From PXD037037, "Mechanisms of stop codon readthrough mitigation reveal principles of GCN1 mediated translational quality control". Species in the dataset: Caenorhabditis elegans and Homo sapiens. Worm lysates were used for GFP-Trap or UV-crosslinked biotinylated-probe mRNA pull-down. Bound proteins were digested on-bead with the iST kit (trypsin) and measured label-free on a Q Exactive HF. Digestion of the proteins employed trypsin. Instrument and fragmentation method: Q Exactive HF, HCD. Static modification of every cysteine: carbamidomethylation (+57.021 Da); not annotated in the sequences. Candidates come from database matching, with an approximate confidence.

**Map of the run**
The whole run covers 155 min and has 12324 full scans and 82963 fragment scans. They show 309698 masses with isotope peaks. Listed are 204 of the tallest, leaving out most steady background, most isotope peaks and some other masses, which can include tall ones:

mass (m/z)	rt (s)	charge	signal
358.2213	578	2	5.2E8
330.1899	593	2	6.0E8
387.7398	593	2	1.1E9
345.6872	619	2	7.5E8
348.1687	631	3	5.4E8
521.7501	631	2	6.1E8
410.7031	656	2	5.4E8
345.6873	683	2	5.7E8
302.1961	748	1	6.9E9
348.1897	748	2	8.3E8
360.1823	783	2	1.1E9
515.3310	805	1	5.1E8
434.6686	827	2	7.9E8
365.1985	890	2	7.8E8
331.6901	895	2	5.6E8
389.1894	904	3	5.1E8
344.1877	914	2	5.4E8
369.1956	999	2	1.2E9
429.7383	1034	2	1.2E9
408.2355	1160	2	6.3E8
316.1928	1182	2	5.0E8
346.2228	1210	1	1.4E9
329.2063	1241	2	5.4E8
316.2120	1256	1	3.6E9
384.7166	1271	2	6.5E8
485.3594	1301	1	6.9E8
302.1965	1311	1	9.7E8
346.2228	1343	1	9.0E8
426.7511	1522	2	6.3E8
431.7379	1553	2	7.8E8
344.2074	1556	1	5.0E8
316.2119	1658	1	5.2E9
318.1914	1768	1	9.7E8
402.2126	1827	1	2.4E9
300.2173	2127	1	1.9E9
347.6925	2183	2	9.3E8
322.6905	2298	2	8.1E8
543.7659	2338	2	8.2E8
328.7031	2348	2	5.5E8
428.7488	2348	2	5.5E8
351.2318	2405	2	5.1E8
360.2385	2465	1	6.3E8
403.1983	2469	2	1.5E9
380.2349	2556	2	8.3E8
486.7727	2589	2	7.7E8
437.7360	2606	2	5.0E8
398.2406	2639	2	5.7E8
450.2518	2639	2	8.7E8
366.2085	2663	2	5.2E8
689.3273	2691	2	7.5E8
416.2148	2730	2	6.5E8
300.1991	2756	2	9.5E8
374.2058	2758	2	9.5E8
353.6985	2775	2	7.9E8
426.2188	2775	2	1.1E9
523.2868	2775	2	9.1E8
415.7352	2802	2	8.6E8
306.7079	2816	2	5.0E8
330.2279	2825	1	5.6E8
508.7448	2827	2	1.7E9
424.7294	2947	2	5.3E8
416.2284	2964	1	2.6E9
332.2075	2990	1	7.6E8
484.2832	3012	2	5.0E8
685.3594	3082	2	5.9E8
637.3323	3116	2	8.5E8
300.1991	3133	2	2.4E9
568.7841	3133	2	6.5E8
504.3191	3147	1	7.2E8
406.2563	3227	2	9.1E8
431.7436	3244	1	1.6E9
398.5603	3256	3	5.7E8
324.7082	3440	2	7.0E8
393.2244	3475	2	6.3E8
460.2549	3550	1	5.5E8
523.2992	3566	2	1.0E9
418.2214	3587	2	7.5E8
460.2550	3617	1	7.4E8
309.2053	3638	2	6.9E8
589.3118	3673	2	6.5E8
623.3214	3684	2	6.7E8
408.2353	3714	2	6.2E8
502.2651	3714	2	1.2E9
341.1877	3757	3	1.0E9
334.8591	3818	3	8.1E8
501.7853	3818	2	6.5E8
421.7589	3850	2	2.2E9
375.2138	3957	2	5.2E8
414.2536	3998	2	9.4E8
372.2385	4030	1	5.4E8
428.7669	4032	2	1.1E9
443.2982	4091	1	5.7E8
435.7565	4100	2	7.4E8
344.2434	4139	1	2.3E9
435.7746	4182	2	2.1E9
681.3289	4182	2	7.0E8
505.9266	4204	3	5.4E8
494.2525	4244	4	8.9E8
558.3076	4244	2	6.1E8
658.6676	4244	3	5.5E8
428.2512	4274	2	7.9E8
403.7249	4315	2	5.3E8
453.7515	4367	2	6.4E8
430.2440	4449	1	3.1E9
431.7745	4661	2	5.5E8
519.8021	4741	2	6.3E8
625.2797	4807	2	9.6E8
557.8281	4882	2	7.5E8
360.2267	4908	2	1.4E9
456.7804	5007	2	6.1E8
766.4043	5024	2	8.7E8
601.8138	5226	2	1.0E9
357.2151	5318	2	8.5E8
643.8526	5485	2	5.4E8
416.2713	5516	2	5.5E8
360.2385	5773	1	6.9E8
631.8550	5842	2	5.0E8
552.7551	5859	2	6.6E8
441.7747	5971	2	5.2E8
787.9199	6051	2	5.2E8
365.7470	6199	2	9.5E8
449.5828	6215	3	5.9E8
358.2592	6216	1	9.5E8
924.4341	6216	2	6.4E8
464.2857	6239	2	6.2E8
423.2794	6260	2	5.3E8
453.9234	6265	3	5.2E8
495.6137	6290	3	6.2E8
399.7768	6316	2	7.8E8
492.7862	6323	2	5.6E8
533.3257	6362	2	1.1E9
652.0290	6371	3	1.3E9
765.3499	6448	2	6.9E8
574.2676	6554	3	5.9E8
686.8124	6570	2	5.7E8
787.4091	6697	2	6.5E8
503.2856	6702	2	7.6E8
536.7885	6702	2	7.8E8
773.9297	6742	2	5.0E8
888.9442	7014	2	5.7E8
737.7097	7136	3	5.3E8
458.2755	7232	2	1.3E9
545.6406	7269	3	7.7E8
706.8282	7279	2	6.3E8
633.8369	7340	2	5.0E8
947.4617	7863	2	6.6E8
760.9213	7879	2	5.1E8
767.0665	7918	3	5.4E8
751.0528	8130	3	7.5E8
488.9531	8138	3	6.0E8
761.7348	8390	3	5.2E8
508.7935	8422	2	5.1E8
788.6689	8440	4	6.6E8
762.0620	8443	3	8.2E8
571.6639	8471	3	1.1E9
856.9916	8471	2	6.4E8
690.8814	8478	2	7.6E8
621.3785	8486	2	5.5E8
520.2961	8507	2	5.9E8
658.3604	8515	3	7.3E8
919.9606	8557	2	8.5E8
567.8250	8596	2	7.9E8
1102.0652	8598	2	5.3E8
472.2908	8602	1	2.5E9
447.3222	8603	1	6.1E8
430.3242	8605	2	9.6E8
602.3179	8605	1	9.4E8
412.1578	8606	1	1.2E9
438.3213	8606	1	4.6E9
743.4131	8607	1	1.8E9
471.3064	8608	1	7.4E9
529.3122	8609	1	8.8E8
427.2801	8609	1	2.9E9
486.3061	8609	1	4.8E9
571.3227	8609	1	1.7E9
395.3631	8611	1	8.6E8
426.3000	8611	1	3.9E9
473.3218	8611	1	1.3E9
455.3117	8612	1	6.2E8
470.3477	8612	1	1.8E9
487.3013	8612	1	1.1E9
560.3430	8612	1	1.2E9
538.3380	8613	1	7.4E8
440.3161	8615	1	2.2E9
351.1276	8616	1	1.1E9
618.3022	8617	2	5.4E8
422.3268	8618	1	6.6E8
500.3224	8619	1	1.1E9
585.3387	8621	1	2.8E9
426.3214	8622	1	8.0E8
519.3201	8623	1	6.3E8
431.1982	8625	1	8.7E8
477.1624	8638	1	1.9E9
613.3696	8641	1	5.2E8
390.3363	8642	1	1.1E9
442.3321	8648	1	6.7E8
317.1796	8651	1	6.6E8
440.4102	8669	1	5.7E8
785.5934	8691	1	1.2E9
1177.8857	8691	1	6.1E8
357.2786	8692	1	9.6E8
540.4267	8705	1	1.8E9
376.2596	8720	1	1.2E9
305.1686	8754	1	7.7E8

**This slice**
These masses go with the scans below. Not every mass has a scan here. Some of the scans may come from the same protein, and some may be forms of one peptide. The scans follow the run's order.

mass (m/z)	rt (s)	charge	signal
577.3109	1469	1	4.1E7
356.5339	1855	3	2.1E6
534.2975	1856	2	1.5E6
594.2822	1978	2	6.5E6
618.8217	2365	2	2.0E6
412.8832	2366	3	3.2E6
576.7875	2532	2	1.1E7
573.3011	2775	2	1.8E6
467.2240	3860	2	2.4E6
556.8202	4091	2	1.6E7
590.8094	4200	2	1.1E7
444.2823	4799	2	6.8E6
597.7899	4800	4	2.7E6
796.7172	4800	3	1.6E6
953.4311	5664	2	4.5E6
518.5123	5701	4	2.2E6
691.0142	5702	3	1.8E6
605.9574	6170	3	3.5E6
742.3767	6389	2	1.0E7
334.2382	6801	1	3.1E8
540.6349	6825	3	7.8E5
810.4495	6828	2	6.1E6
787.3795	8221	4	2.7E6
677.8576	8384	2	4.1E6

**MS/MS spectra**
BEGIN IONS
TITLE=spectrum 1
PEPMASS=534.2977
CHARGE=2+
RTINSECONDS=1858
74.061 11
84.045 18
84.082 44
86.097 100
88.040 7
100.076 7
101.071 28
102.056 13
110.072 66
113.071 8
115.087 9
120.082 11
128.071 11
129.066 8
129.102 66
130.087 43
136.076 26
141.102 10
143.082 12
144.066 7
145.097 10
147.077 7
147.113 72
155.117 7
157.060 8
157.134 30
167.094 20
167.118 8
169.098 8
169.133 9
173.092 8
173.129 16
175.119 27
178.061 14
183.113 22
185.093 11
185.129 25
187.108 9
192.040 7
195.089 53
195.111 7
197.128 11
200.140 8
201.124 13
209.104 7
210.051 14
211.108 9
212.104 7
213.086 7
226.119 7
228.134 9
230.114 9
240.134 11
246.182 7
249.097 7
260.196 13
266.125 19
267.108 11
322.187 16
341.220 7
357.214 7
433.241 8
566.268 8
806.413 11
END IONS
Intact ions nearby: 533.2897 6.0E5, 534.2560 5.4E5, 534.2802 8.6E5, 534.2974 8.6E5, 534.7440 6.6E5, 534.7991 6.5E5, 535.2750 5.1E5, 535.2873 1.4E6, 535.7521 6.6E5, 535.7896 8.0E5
Annotation: y1 +K 147.113; y4 +TNA 433.241; b2 +AL 185.129; y1-H2O 129.102; y1-NH3 130.087; y2-H2O 200.140; y2-NH3 201.124; b2-H2O 167.118; a2 157.134; int(LAH) 322.187; imm(T) 74.061; imm(E-H2O) 84.045; imm(K-NH3) 84.082; imm(L/I) 86.097; imm(E) 102.056; imm(H) 110.072
Call: ALELAHTNAK
Reliability: 0.90

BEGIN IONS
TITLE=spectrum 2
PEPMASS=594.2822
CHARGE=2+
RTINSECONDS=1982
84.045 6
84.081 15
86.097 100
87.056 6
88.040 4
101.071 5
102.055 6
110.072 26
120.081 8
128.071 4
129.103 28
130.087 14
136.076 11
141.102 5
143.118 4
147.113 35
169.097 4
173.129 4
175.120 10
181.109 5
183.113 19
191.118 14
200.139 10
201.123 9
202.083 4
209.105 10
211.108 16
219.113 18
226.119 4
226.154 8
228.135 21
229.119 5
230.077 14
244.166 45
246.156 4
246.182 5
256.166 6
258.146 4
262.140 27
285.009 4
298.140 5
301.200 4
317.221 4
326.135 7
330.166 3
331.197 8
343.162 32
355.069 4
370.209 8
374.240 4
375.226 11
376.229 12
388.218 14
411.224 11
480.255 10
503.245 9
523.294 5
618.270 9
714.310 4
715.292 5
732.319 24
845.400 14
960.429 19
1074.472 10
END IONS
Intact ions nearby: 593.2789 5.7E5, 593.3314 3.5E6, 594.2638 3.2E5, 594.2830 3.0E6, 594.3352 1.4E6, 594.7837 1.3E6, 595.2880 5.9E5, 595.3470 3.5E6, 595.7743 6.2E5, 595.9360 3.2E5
Annotation: y1 +K 147.113; y2 +P 244.166; y3 +S 331.197; y4 +G 388.218; y5 +D 503.245; y6 +D 618.270; y7 +N 732.319; y8 +L 845.400; y9 +D 960.429; y10 +N 1074.472; b2 +LN 228.135; b3 +D 343.162; y1-H2O 129.103; y1-NH3 130.087; y2-H2O 226.154; y4-H2O 370.209; y7-H2O 714.310; y7-NH3 715.292; b2-NH3 211.108; b3-NH3 326.135; a2 200.139; int(DL-CO) 201.123; int(ND-CO) 202.083; int(DL) 229.119; int(ND) 230.077; imm(K-NH3) 84.081; imm(L/I) 86.097; imm(N) 87.056; imm(D) 88.040
Call: LNDLNDDGSPK
Reliability: 0.99

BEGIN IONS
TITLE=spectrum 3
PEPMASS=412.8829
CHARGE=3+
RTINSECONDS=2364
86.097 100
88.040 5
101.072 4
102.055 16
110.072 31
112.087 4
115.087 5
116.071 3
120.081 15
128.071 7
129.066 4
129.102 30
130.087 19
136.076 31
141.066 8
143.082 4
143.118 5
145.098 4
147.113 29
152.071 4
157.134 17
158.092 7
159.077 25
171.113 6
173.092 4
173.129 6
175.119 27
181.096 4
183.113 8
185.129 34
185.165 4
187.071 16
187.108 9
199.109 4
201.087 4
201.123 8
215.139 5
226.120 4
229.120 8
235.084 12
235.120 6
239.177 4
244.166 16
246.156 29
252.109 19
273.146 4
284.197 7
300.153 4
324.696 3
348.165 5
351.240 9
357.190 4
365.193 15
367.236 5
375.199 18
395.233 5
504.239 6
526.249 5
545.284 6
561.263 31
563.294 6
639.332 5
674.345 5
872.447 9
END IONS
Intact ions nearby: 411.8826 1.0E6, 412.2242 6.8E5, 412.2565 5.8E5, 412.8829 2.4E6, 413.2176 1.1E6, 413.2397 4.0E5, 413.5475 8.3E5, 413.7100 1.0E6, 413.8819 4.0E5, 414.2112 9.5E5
Annotation: y1 +R 175.119; y2 +A 246.156; y3 +E 375.199; y4 +E 504.239; y5 +G 561.263; y6 +L 674.345; y8 +PT 872.447; b3 +LNH 365.193; b5 +PT 563.294; y1-NH3 158.092; y3-H2O 357.190; b3-NH3 348.165; b5-H2O 545.284; b5-H2O^2 273.146; int(LGE) 300.153; imm(L/I) 86.097; imm(E) 102.055; imm(H) 110.072; imm(R-NH3) 112.087
Call: LNHPTLGEEAR
Reliability: 0.99

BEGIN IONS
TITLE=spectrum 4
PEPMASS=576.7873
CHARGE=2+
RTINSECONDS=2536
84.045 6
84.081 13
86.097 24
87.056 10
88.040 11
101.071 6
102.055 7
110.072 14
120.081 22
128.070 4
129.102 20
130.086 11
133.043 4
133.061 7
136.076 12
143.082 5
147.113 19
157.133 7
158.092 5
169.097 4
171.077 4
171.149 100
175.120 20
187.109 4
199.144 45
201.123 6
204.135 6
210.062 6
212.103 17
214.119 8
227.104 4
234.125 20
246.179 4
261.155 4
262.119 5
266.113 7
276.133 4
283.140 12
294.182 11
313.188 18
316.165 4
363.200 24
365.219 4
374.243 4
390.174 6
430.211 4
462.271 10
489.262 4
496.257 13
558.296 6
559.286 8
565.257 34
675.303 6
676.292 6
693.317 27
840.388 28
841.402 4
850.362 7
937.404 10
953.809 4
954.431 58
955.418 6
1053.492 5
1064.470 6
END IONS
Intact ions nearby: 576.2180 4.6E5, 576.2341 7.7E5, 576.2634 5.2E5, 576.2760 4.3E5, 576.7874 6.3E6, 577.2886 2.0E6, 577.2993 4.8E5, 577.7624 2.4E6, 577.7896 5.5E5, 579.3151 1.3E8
Annotation: y1 +R 175.120; y3 +TS 363.200; y5 +SD 565.257; y6 +Q 693.317; y7 +F 840.388; y8 +N 954.431; y9 +V 1053.492; b2 +VV 199.144; b3 +N 313.188; y1-NH3 158.092; y6-H2O 675.303; y6-NH3 676.292; y8-NH3 937.404; a2 171.149; int(VN) 214.119; int(NF-CO) 234.125; int(NF) 262.119; int(FQ) 276.133; imm(Q-NH3) 84.045; imm(N) 87.056; imm(D) 88.040; imm(Q) 101.071; imm(F) 120.081
Call: VVNFQSDTSR
Reliability: 0.99

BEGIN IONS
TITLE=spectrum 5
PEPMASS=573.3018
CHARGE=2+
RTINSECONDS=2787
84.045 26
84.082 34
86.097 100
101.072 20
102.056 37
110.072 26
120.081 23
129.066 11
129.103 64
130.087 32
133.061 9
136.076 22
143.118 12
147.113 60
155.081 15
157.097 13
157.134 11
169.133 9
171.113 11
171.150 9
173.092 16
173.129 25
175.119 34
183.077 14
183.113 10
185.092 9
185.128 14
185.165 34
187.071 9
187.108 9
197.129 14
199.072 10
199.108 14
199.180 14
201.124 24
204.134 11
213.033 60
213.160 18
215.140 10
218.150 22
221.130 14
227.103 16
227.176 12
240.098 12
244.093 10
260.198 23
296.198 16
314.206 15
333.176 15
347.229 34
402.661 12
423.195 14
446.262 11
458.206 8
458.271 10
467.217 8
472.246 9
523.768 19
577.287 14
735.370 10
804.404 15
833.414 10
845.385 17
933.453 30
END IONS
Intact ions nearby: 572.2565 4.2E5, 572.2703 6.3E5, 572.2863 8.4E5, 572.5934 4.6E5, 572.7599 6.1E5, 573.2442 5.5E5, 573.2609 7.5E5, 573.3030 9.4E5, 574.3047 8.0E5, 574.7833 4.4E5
Annotation: y1 +K 147.113; y2 +G 204.134; y3 +E 333.176; y6 +WRE 804.404; y7 +E 933.453; y8^2 +L 523.768; b2 +VL 213.160; y1-H2O 129.103; y1-NH3 130.087; y2-NH3 187.108; a2 185.165; a3 314.206; imm(E-H2O) 84.045; imm(K-NH3) 84.082; imm(L/I) 86.097; imm(E) 102.056
Call: VLEWREEGK
Reliability: 0.99

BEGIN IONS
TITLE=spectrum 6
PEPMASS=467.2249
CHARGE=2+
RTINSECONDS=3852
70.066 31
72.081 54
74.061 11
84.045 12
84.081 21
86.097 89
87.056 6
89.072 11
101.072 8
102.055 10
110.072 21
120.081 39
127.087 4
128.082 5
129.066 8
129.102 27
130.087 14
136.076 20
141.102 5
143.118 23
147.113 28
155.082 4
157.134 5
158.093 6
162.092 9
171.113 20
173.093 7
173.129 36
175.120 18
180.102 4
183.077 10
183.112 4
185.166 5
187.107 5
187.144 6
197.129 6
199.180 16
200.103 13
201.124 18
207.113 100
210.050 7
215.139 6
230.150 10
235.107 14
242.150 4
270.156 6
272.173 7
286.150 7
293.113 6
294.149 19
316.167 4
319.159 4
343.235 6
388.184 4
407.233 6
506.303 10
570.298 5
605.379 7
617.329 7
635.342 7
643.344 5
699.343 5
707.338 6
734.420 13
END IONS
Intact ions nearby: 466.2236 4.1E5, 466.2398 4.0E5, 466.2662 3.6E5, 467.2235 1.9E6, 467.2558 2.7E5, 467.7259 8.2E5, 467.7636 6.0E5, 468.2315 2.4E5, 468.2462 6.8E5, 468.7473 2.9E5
Annotation: y1 +K 147.113; y2 +M[Oxidation] 294.149; y3 +L 407.233; y4 +Y 570.298; y5 +E 699.343; b2 +SF 235.107; y1-H2O 129.102; y1-NH3 130.087; y2-CH4SO 230.150; y3-CH4SO 343.235; y5-CH4SO 635.342; a2 207.113; imm(E-H2O) 84.045; imm(K-NH3) 84.081; imm(L/I) 86.097; imm(E) 102.055; imm(F) 120.081; imm(Y) 136.076
Call: SFEYLM[Oxidation]K
Reliability: 0.99

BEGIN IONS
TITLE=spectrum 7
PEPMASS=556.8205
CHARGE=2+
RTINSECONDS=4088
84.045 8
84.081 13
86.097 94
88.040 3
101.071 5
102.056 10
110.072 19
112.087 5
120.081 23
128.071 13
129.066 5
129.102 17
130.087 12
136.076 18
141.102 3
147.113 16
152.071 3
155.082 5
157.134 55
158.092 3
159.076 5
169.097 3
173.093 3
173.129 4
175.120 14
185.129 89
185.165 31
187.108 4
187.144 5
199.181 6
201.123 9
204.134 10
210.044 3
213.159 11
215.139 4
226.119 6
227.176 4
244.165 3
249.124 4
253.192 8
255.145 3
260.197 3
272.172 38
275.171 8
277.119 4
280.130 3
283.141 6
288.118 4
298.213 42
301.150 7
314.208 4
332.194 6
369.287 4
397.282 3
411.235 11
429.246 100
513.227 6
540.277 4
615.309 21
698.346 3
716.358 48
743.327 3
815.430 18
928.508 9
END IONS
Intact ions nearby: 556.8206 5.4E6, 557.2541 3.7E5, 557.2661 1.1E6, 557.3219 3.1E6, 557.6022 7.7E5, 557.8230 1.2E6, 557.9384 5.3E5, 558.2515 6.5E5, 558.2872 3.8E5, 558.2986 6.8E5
Annotation: y1 +K 147.113; y2 +G 204.134; y3 +A 275.171; y4 +G 332.194; y5 +P 429.246; y7 +GE 615.309; y8 +T 716.358; y9 +V 815.430; y10 +L 928.508; b2 +AL 185.129; b3 +L 298.213; b4 +V 397.282; y1-H2O 129.102; y1-NH3 130.087; y2-NH3 187.108; y6-H2O 540.277; y8-H2O 698.346; a2 157.134; a4 369.287; int(GA-CO) 101.071; int(GA) 129.066; int(PG) 155.082; int(TG) 159.076; int(VT-CO) 173.129; int(LV-CO) 185.165; int(LL-CO) 199.181; int(VT) 201.123; int(LV) 213.159; int(PGA) 226.119; int(LL) 227.176; int(PGAG) 283.141; int(TGE) 288.118; int(LVT) 314.208; imm(E-H2O) 84.045; imm(K-NH3) 84.081; imm(L/I) 86.097; imm(E) 102.056
Call: ALLVTGEPGAGK
Reliability: 0.99

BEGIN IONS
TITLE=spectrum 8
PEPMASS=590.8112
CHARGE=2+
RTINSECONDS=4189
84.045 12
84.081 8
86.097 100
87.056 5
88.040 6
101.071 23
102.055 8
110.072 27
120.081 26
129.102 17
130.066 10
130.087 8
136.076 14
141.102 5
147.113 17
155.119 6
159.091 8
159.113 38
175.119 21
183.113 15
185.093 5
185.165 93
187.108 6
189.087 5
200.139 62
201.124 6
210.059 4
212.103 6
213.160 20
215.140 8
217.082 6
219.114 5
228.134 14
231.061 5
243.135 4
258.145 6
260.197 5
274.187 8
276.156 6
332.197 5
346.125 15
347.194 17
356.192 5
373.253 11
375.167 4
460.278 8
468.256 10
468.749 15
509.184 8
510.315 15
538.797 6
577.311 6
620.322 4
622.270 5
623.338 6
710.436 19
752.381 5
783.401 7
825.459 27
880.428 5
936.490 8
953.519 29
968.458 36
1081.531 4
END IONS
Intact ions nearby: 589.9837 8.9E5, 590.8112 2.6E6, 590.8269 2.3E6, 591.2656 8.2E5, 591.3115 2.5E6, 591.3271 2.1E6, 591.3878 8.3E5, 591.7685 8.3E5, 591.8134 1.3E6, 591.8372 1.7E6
Annotation: y1 +K 147.113; y2 +E 276.156; y3 +A 347.194; y4 +L 460.278; y5 +Y 623.338; y6 +E 752.381; y8 +SE 968.458; y9 +I 1081.531; b2 +VI 213.160; y1-H2O 129.102; y1-NH3 130.087; y2-H2O 258.145; a2 185.165; int(SEE) 346.125; imm(E-H2O) 84.045; imm(K-NH3) 84.081; imm(L/I) 86.097; imm(E) 102.055; imm(Y) 136.076
Call: VISEEYLAEK
Reliability: 0.99
Apparently also in the isolation window: NLQDSLHVVR, 2+, precursor 590.83. Ions: y1 175.119; b2 228.134; y2 274.187; b3 356.192; y3 373.253; y4 510.315; y7 825.459; y8 953.519

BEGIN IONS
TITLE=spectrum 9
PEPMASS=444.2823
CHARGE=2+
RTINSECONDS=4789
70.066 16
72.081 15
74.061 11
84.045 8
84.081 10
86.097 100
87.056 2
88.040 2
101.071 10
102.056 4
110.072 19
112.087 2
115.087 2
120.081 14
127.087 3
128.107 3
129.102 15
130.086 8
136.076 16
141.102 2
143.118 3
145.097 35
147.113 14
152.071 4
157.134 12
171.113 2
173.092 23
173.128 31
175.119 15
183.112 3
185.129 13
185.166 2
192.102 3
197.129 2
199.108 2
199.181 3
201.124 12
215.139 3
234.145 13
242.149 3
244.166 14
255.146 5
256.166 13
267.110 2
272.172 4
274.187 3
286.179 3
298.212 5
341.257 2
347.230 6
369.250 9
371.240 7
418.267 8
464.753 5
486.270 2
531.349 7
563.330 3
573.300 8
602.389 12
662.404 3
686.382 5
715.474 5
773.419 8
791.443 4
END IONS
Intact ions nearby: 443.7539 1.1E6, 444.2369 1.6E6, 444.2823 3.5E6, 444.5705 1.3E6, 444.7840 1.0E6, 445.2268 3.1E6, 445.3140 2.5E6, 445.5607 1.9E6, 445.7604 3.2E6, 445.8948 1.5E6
Annotation: y1 +K 147.113; y2 +S 234.145; y3 +I 347.230; y4 +A 418.267; y5 +I 531.349; y6 +A 602.389; y7 +I 715.474; b2 +TA 173.092; b3 +I 286.179; y1-H2O 129.102; y1-NH3 130.086; y4-NH3^2 201.124; a1 74.061; a2 145.097; int(AI-CO) 157.134; int(AI) 185.129; int(AIA) 256.166; int(IAI) 298.212; int(AIAI) 369.250; imm(K-NH3) 84.081; imm(L/I) 86.097
Call: TAIAIAISK
Reliability: 0.99

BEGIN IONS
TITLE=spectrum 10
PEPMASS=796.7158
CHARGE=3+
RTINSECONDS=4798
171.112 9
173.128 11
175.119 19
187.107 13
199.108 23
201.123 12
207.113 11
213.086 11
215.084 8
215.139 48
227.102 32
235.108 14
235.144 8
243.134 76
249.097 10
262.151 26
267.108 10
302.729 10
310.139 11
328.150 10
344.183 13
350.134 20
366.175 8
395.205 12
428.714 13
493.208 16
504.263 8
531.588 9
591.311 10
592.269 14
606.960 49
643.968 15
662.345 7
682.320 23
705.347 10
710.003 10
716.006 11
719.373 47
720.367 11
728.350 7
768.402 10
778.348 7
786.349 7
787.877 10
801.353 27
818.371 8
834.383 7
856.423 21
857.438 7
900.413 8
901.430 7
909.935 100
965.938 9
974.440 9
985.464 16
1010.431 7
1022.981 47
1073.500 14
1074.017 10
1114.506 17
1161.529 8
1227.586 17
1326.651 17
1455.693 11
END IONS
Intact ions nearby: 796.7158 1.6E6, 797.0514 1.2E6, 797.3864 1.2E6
Annotation: y1 +R 175.119; y2 +S 262.151; y5 +SLE 591.311; y6 +A 662.345; y7 +G 719.373; y8 +H 856.423; y8^2 428.714; y9 +E 985.464; y10 +E 1114.506; y11 +I 1227.586; y12 +V 1326.651; y13 +E 1455.693; y13^2 728.350; y16^2 +PEH 909.935; y17^2 +E 974.440; y18^2 +P 1022.981; y18^3 682.320; y19^2 +T 1073.500; y19^3 716.006; b2 +IE 243.134; b3 +T 344.183; b10 1161.529; y14-H2O^2 787.877; y16-NH3^2 901.430; y17-NH3^2 965.938; b7-H2O 778.348; a2 215.139; int(TP-CO) 171.112; int(SL-CO) 173.128; int(TP) 199.108; int(SL) 201.123; int(PE) 227.102; int(EH-H2O) 249.097; int(EH) 267.108; int(ETP-H2O) 310.139; int(ETP) 328.150; int(HEV) 366.175; int(PEHEV) 592.269
Call: IETPEPEHEVIEEHGASLESR
Reliability: 0.99

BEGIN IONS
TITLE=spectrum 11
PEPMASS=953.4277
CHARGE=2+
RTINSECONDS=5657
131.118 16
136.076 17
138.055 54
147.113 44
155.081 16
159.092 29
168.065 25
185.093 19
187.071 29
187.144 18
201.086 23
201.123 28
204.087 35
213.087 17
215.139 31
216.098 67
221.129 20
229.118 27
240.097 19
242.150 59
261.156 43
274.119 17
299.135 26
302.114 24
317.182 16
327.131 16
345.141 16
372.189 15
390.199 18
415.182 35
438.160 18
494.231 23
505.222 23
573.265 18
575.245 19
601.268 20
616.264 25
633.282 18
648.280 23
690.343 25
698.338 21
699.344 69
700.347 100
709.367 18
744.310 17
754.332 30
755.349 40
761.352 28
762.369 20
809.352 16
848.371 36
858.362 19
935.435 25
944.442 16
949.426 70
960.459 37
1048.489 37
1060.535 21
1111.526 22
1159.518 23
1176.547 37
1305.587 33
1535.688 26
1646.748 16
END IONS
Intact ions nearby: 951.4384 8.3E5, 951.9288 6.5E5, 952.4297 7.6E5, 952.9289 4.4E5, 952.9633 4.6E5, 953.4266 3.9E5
Annotation: y1 +K 147.113; y2 +N 261.156; y3 +E 390.199; y4 +D 505.222; y5 +Q 633.282; y7 +SQ 848.371; y8 +T 949.426; y9 +V 1048.489; y10 +Q 1176.547; y11 +E 1305.587; b2 +AD 187.071; b4 +LD 415.182; b5 +W 601.268; b7 +EQ 858.362; y3-H2O 372.189; y5-NH3 616.264; y6-NH3 744.310; y10-NH3 1159.518; a5 573.265; imm(W) 159.092
Call: ADLDWEQVTSQQDENK
Reliability: 0.99

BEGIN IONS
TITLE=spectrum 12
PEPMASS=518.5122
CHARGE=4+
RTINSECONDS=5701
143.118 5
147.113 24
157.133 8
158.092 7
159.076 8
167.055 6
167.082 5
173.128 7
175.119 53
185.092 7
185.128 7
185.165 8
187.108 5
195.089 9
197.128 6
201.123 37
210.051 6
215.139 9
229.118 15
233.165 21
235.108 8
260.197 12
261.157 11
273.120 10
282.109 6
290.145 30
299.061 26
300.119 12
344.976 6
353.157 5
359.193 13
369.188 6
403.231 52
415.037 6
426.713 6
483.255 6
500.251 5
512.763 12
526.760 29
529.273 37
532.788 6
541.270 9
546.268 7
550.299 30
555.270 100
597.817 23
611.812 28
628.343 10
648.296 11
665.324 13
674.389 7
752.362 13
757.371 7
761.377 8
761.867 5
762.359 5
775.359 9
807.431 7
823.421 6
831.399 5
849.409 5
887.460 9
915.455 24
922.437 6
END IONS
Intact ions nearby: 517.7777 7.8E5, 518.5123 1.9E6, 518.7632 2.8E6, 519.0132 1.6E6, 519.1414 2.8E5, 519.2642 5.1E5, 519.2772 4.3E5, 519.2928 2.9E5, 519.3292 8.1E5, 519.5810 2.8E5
Annotation: y1 +R 175.119; y2 +D 290.145; y3 +L 403.231; y4 +F 550.299; y5 +D 665.324; y6 +S 752.362; y7 +P 849.409; b5 529.273; b6 +V 628.343; b9 +ESA 915.455; b10^2 +H 526.760; b11^2 +G 555.270; b12^2 +I 611.812; b15^2 +PSD 761.377; y1-NH3 158.092; y2-NH3 273.120; y5-NH3 648.296; y7-H2O 831.399; b11-H2O^2 546.268; a9 887.460; int(GT) 159.076; int(PS-H2O) 167.082; int(PS) 185.092; int(HG) 195.089; int(VE-CO) 201.123; int(VE) 229.118; int(PSD-H2O) 282.109; int(PSD) 300.119; int(SAHG) 353.157
Call: VRGTDVESAHGIPSDFLDR
Reliability: 0.99

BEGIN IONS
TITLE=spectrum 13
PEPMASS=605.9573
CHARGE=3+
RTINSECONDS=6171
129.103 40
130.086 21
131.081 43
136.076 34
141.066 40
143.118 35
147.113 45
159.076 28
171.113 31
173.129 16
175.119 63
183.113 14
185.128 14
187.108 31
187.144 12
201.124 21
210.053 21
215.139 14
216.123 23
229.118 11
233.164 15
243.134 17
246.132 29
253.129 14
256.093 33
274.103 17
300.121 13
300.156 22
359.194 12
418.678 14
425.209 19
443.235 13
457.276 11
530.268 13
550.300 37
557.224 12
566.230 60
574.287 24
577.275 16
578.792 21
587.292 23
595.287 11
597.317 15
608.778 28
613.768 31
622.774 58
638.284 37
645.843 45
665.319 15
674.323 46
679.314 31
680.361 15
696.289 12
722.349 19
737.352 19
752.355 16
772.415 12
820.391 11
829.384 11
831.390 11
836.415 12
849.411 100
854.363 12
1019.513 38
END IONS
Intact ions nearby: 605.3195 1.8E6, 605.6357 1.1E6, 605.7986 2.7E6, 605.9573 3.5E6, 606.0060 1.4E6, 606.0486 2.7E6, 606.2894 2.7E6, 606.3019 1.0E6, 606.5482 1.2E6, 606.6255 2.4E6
Relative to scan 12, this peptide measures about 255.17 Da lighter. The peaks in common include that scan's y1, y4, y5, y6 and y7. Moved by the same mass: scan 12's b5 to 274.103 (b3 here).
Annotation: y1 +R 175.119; y4 +FLD 550.300; y5 +D 665.319; y6 +S 752.355; y7 +P 849.411; y7^2 425.209; y9 +GI 1019.513; y10^2 +H 578.792; y13^2 +ESA 722.349; b2 +GT 159.076; b3 +D 274.103; b9 854.363; y7-H2O 831.390; y15-H2O^2 820.391; b2-H2O 141.066; b3-H2O 256.093; b9-H2O^2 418.678; a2 131.081; int(PSD) 300.121
Call: GTDVESAHGIPSDFLDR
Reliability: 0.99

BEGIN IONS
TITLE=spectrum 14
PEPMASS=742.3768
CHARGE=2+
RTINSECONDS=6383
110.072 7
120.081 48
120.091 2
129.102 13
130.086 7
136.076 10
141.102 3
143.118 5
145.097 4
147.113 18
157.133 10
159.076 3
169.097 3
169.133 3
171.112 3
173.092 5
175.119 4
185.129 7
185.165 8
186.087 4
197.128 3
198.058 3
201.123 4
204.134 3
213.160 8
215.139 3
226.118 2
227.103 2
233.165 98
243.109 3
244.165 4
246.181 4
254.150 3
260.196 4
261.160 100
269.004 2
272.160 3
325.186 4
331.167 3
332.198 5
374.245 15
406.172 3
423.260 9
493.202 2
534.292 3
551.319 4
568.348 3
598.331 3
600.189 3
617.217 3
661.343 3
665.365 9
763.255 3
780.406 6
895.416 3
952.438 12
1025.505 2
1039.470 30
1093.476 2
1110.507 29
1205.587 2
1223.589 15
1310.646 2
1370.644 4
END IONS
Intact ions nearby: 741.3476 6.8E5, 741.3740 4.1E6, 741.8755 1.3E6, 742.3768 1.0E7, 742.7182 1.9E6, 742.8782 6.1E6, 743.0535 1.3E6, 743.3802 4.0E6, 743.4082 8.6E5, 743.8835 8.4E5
Annotation: y1 +K 147.113; y2 +L 260.196; y3 +Y 423.260; y4 +Q 551.319; y5 +N 665.365; y7 +DD 895.416; y8 +G 952.438; y9 +S 1039.470; y10 +A 1110.507; y11 +L 1223.589; b2 +IF 261.160; b3 +L 374.245; y1-H2O 129.102; y1-NH3 130.086; y4-NH3 534.292; y10-NH3 1093.476; y11-H2O 1205.587; a2 233.165; int(LA-CO) 157.133; int(AS) 159.076; int(LA) 185.129; int(NQ) 243.109; int(LAS-H2O) 254.150; int(LAS) 272.160; int(FLA) 332.198; int(NQY) 406.172; imm(F) 120.081; imm(Y) 136.076
Call: IFLASGDDNQYLK
Reliability: 0.99

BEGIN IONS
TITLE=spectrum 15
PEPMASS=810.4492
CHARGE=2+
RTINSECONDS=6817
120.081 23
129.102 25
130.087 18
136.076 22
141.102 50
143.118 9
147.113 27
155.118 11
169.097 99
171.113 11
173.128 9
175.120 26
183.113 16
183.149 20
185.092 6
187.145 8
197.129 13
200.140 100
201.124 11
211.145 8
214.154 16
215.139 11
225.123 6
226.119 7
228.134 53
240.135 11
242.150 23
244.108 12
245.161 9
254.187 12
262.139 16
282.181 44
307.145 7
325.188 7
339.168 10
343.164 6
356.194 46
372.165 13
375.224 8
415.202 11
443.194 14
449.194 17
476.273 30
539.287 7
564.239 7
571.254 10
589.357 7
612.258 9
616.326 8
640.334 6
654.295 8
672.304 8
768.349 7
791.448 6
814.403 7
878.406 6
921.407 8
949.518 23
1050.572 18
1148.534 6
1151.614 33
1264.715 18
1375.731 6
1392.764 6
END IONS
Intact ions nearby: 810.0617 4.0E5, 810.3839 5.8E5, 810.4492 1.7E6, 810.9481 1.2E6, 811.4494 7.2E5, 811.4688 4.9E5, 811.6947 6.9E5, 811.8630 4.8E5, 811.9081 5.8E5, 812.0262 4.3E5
Annotation: y1 +K 147.113; y2 +D 262.139; y3 +L 375.224; y4 +T 476.273; y5 +I 589.357; y7 +TT 791.448; y9 +GT 949.518; y10 +T 1050.572; y11 +T 1151.614; y12 +L 1264.715; y13 +Q 1392.764; b2 +NI 228.134; b3 +Q 356.194; y1-H2O 129.102; y1-NH3 130.087; y13-NH3 1375.731; b3-NH3 339.168; a2 200.140
Call: NIQLTTGTTTITLDK
Reliability: 0.99

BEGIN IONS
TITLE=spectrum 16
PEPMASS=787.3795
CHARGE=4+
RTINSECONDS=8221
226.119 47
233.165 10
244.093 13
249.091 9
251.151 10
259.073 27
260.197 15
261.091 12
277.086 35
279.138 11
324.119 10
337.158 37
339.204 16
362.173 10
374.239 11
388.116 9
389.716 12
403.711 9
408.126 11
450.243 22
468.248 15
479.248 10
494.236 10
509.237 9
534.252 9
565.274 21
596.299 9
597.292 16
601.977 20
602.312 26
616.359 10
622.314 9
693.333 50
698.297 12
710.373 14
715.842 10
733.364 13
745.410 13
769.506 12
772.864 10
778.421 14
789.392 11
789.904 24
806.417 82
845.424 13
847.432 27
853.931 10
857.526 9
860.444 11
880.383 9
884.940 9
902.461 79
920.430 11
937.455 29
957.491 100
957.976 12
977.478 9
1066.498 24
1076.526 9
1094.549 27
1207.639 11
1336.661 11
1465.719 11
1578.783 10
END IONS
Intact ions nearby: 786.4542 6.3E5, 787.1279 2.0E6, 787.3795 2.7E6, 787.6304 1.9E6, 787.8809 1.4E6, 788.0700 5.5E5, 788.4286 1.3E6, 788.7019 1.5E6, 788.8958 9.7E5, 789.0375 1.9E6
Annotation: no ion series assigned
Call: unassigned

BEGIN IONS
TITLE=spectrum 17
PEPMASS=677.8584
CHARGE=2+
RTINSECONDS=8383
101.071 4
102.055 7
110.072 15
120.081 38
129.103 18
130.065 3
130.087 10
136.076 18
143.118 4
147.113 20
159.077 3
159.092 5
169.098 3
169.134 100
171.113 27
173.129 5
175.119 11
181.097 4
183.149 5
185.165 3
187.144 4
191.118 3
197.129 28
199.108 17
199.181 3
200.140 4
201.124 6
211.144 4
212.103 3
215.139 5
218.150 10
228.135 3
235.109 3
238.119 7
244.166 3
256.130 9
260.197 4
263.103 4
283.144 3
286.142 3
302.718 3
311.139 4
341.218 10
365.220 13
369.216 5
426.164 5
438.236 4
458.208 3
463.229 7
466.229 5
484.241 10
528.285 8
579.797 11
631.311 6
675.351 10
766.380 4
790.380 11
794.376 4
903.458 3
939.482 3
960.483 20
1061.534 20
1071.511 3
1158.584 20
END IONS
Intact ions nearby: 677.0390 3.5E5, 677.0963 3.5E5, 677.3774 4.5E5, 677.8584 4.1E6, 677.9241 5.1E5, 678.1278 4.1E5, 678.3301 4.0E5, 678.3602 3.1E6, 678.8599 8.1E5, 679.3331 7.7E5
Annotation: y1 +K 147.113; y2 +A 218.150; y3 +F 365.220; y4 +Y 528.285; y5 +F 675.351; y6 +D 790.380; y7 +I 903.458; y8 +G 960.483; y9 +T 1061.534; y10 +P 1158.584; y10^2 579.797; b2 +PV 197.129; y1-H2O 129.103; y1-NH3 130.087; y2-H2O 200.140; y2-NH3 201.124; a2 169.134; int(GI-CO) 143.118; int(TG) 159.077; int(GI) 171.113; int(PT-H2O) 181.097; int(PT) 199.108; int(DF-CO) 235.109; int(PTG-H2O) 238.119; int(PTG) 256.130; int(DF) 263.103; int(FY-CO) 283.144; int(GID) 286.142; int(FY) 311.139; int(PTGI) 369.216; int(DFY) 426.164; int(FYF) 458.208; int(PTGID) 484.241; int(PTGIDF) 631.311; imm(F) 120.081; imm(Y) 136.076
Call: PVPTGIDFYFAK
Reliability: 0.99

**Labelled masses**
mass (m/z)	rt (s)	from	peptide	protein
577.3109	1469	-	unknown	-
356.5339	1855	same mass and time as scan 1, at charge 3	ALELAHTNAK	HotDog ACOT-type domain-containing protein (O16725)
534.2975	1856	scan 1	ALELAHTNAK	HotDog ACOT-type domain-containing protein (O16725)
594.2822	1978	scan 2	LNDLNDDGSPK	CUB_2 domain-containing protein (P91369)
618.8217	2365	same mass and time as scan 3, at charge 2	LNHPTLGEEAR	HotDog ACOT-type domain-containing protein (O16725)
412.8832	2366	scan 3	LNHPTLGEEAR	HotDog ACOT-type domain-containing protein (O16725)
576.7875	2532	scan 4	VVNFQSDTSR	CUB_2 domain-containing protein (P91369)
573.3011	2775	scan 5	VLEWREEGK	ruvb-2
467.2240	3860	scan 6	SFEYLM[Oxidation]K	sel-1
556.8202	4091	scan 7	ALLVTGEPGAGK	ruvb-2
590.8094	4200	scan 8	VISEEYLAEK	sel-1
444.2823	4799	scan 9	TAIAIAISK	ruvb-2
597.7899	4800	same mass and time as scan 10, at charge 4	IETPEPEHEVIEEHGASLESR	rbd-1
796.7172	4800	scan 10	IETPEPEHEVIEEHGASLESR	rbd-1
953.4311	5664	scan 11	ADLDWEQVTSQQDENK	sel-1
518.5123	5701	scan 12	VRGTDVESAHGIPSDFLDR	ruvb-2
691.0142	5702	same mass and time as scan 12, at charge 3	VRGTDVESAHGIPSDFLDR	ruvb-2
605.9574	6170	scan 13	GTDVESAHGIPSDFLDR	ruvb-2
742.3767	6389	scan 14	IFLASGDDNQYLK	CUB_2 domain-containing protein (P91369)
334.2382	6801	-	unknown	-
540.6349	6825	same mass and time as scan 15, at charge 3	NIQLTTGTTTITLDK	CUB_2 domain-containing protein (P91369)
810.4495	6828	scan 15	NIQLTTGTTTITLDK	CUB_2 domain-containing protein (P91369)
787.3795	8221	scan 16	unknown	-
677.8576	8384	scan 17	PVPTGIDFYFAK	60S ribosomal export protein NMD3 (Q22792)

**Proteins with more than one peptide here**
- Scans 1 and 3: 2 peptides of HotDog ACOT-type domain-containing protein (CELE_T07D3.9, O16725). These scans cover residues 313-322 and 383-393 of its 441 residues.
- Scans 2, 4, 14 and 15: 4 peptides of CUB_2 domain-containing protein (CELE_K11H12.4, P91369). These scans cover residues 44-82 and 269-278 of its 407 residues.
- Scans 5, 7, 9, 12 and 13: 5 peptides of RuvB-like 2 (ruvb-2, Q9GZH2). These scans cover residues 68-88, 276-284 and 331-349 of its 448 residues.
- Scans 6, 8 and 11: 3 peptides of S5 DRBM domain-containing protein (sel-1, G5EFG0). These scans cover residues 52-67, 75-84 and 350-356 of its 685 residues.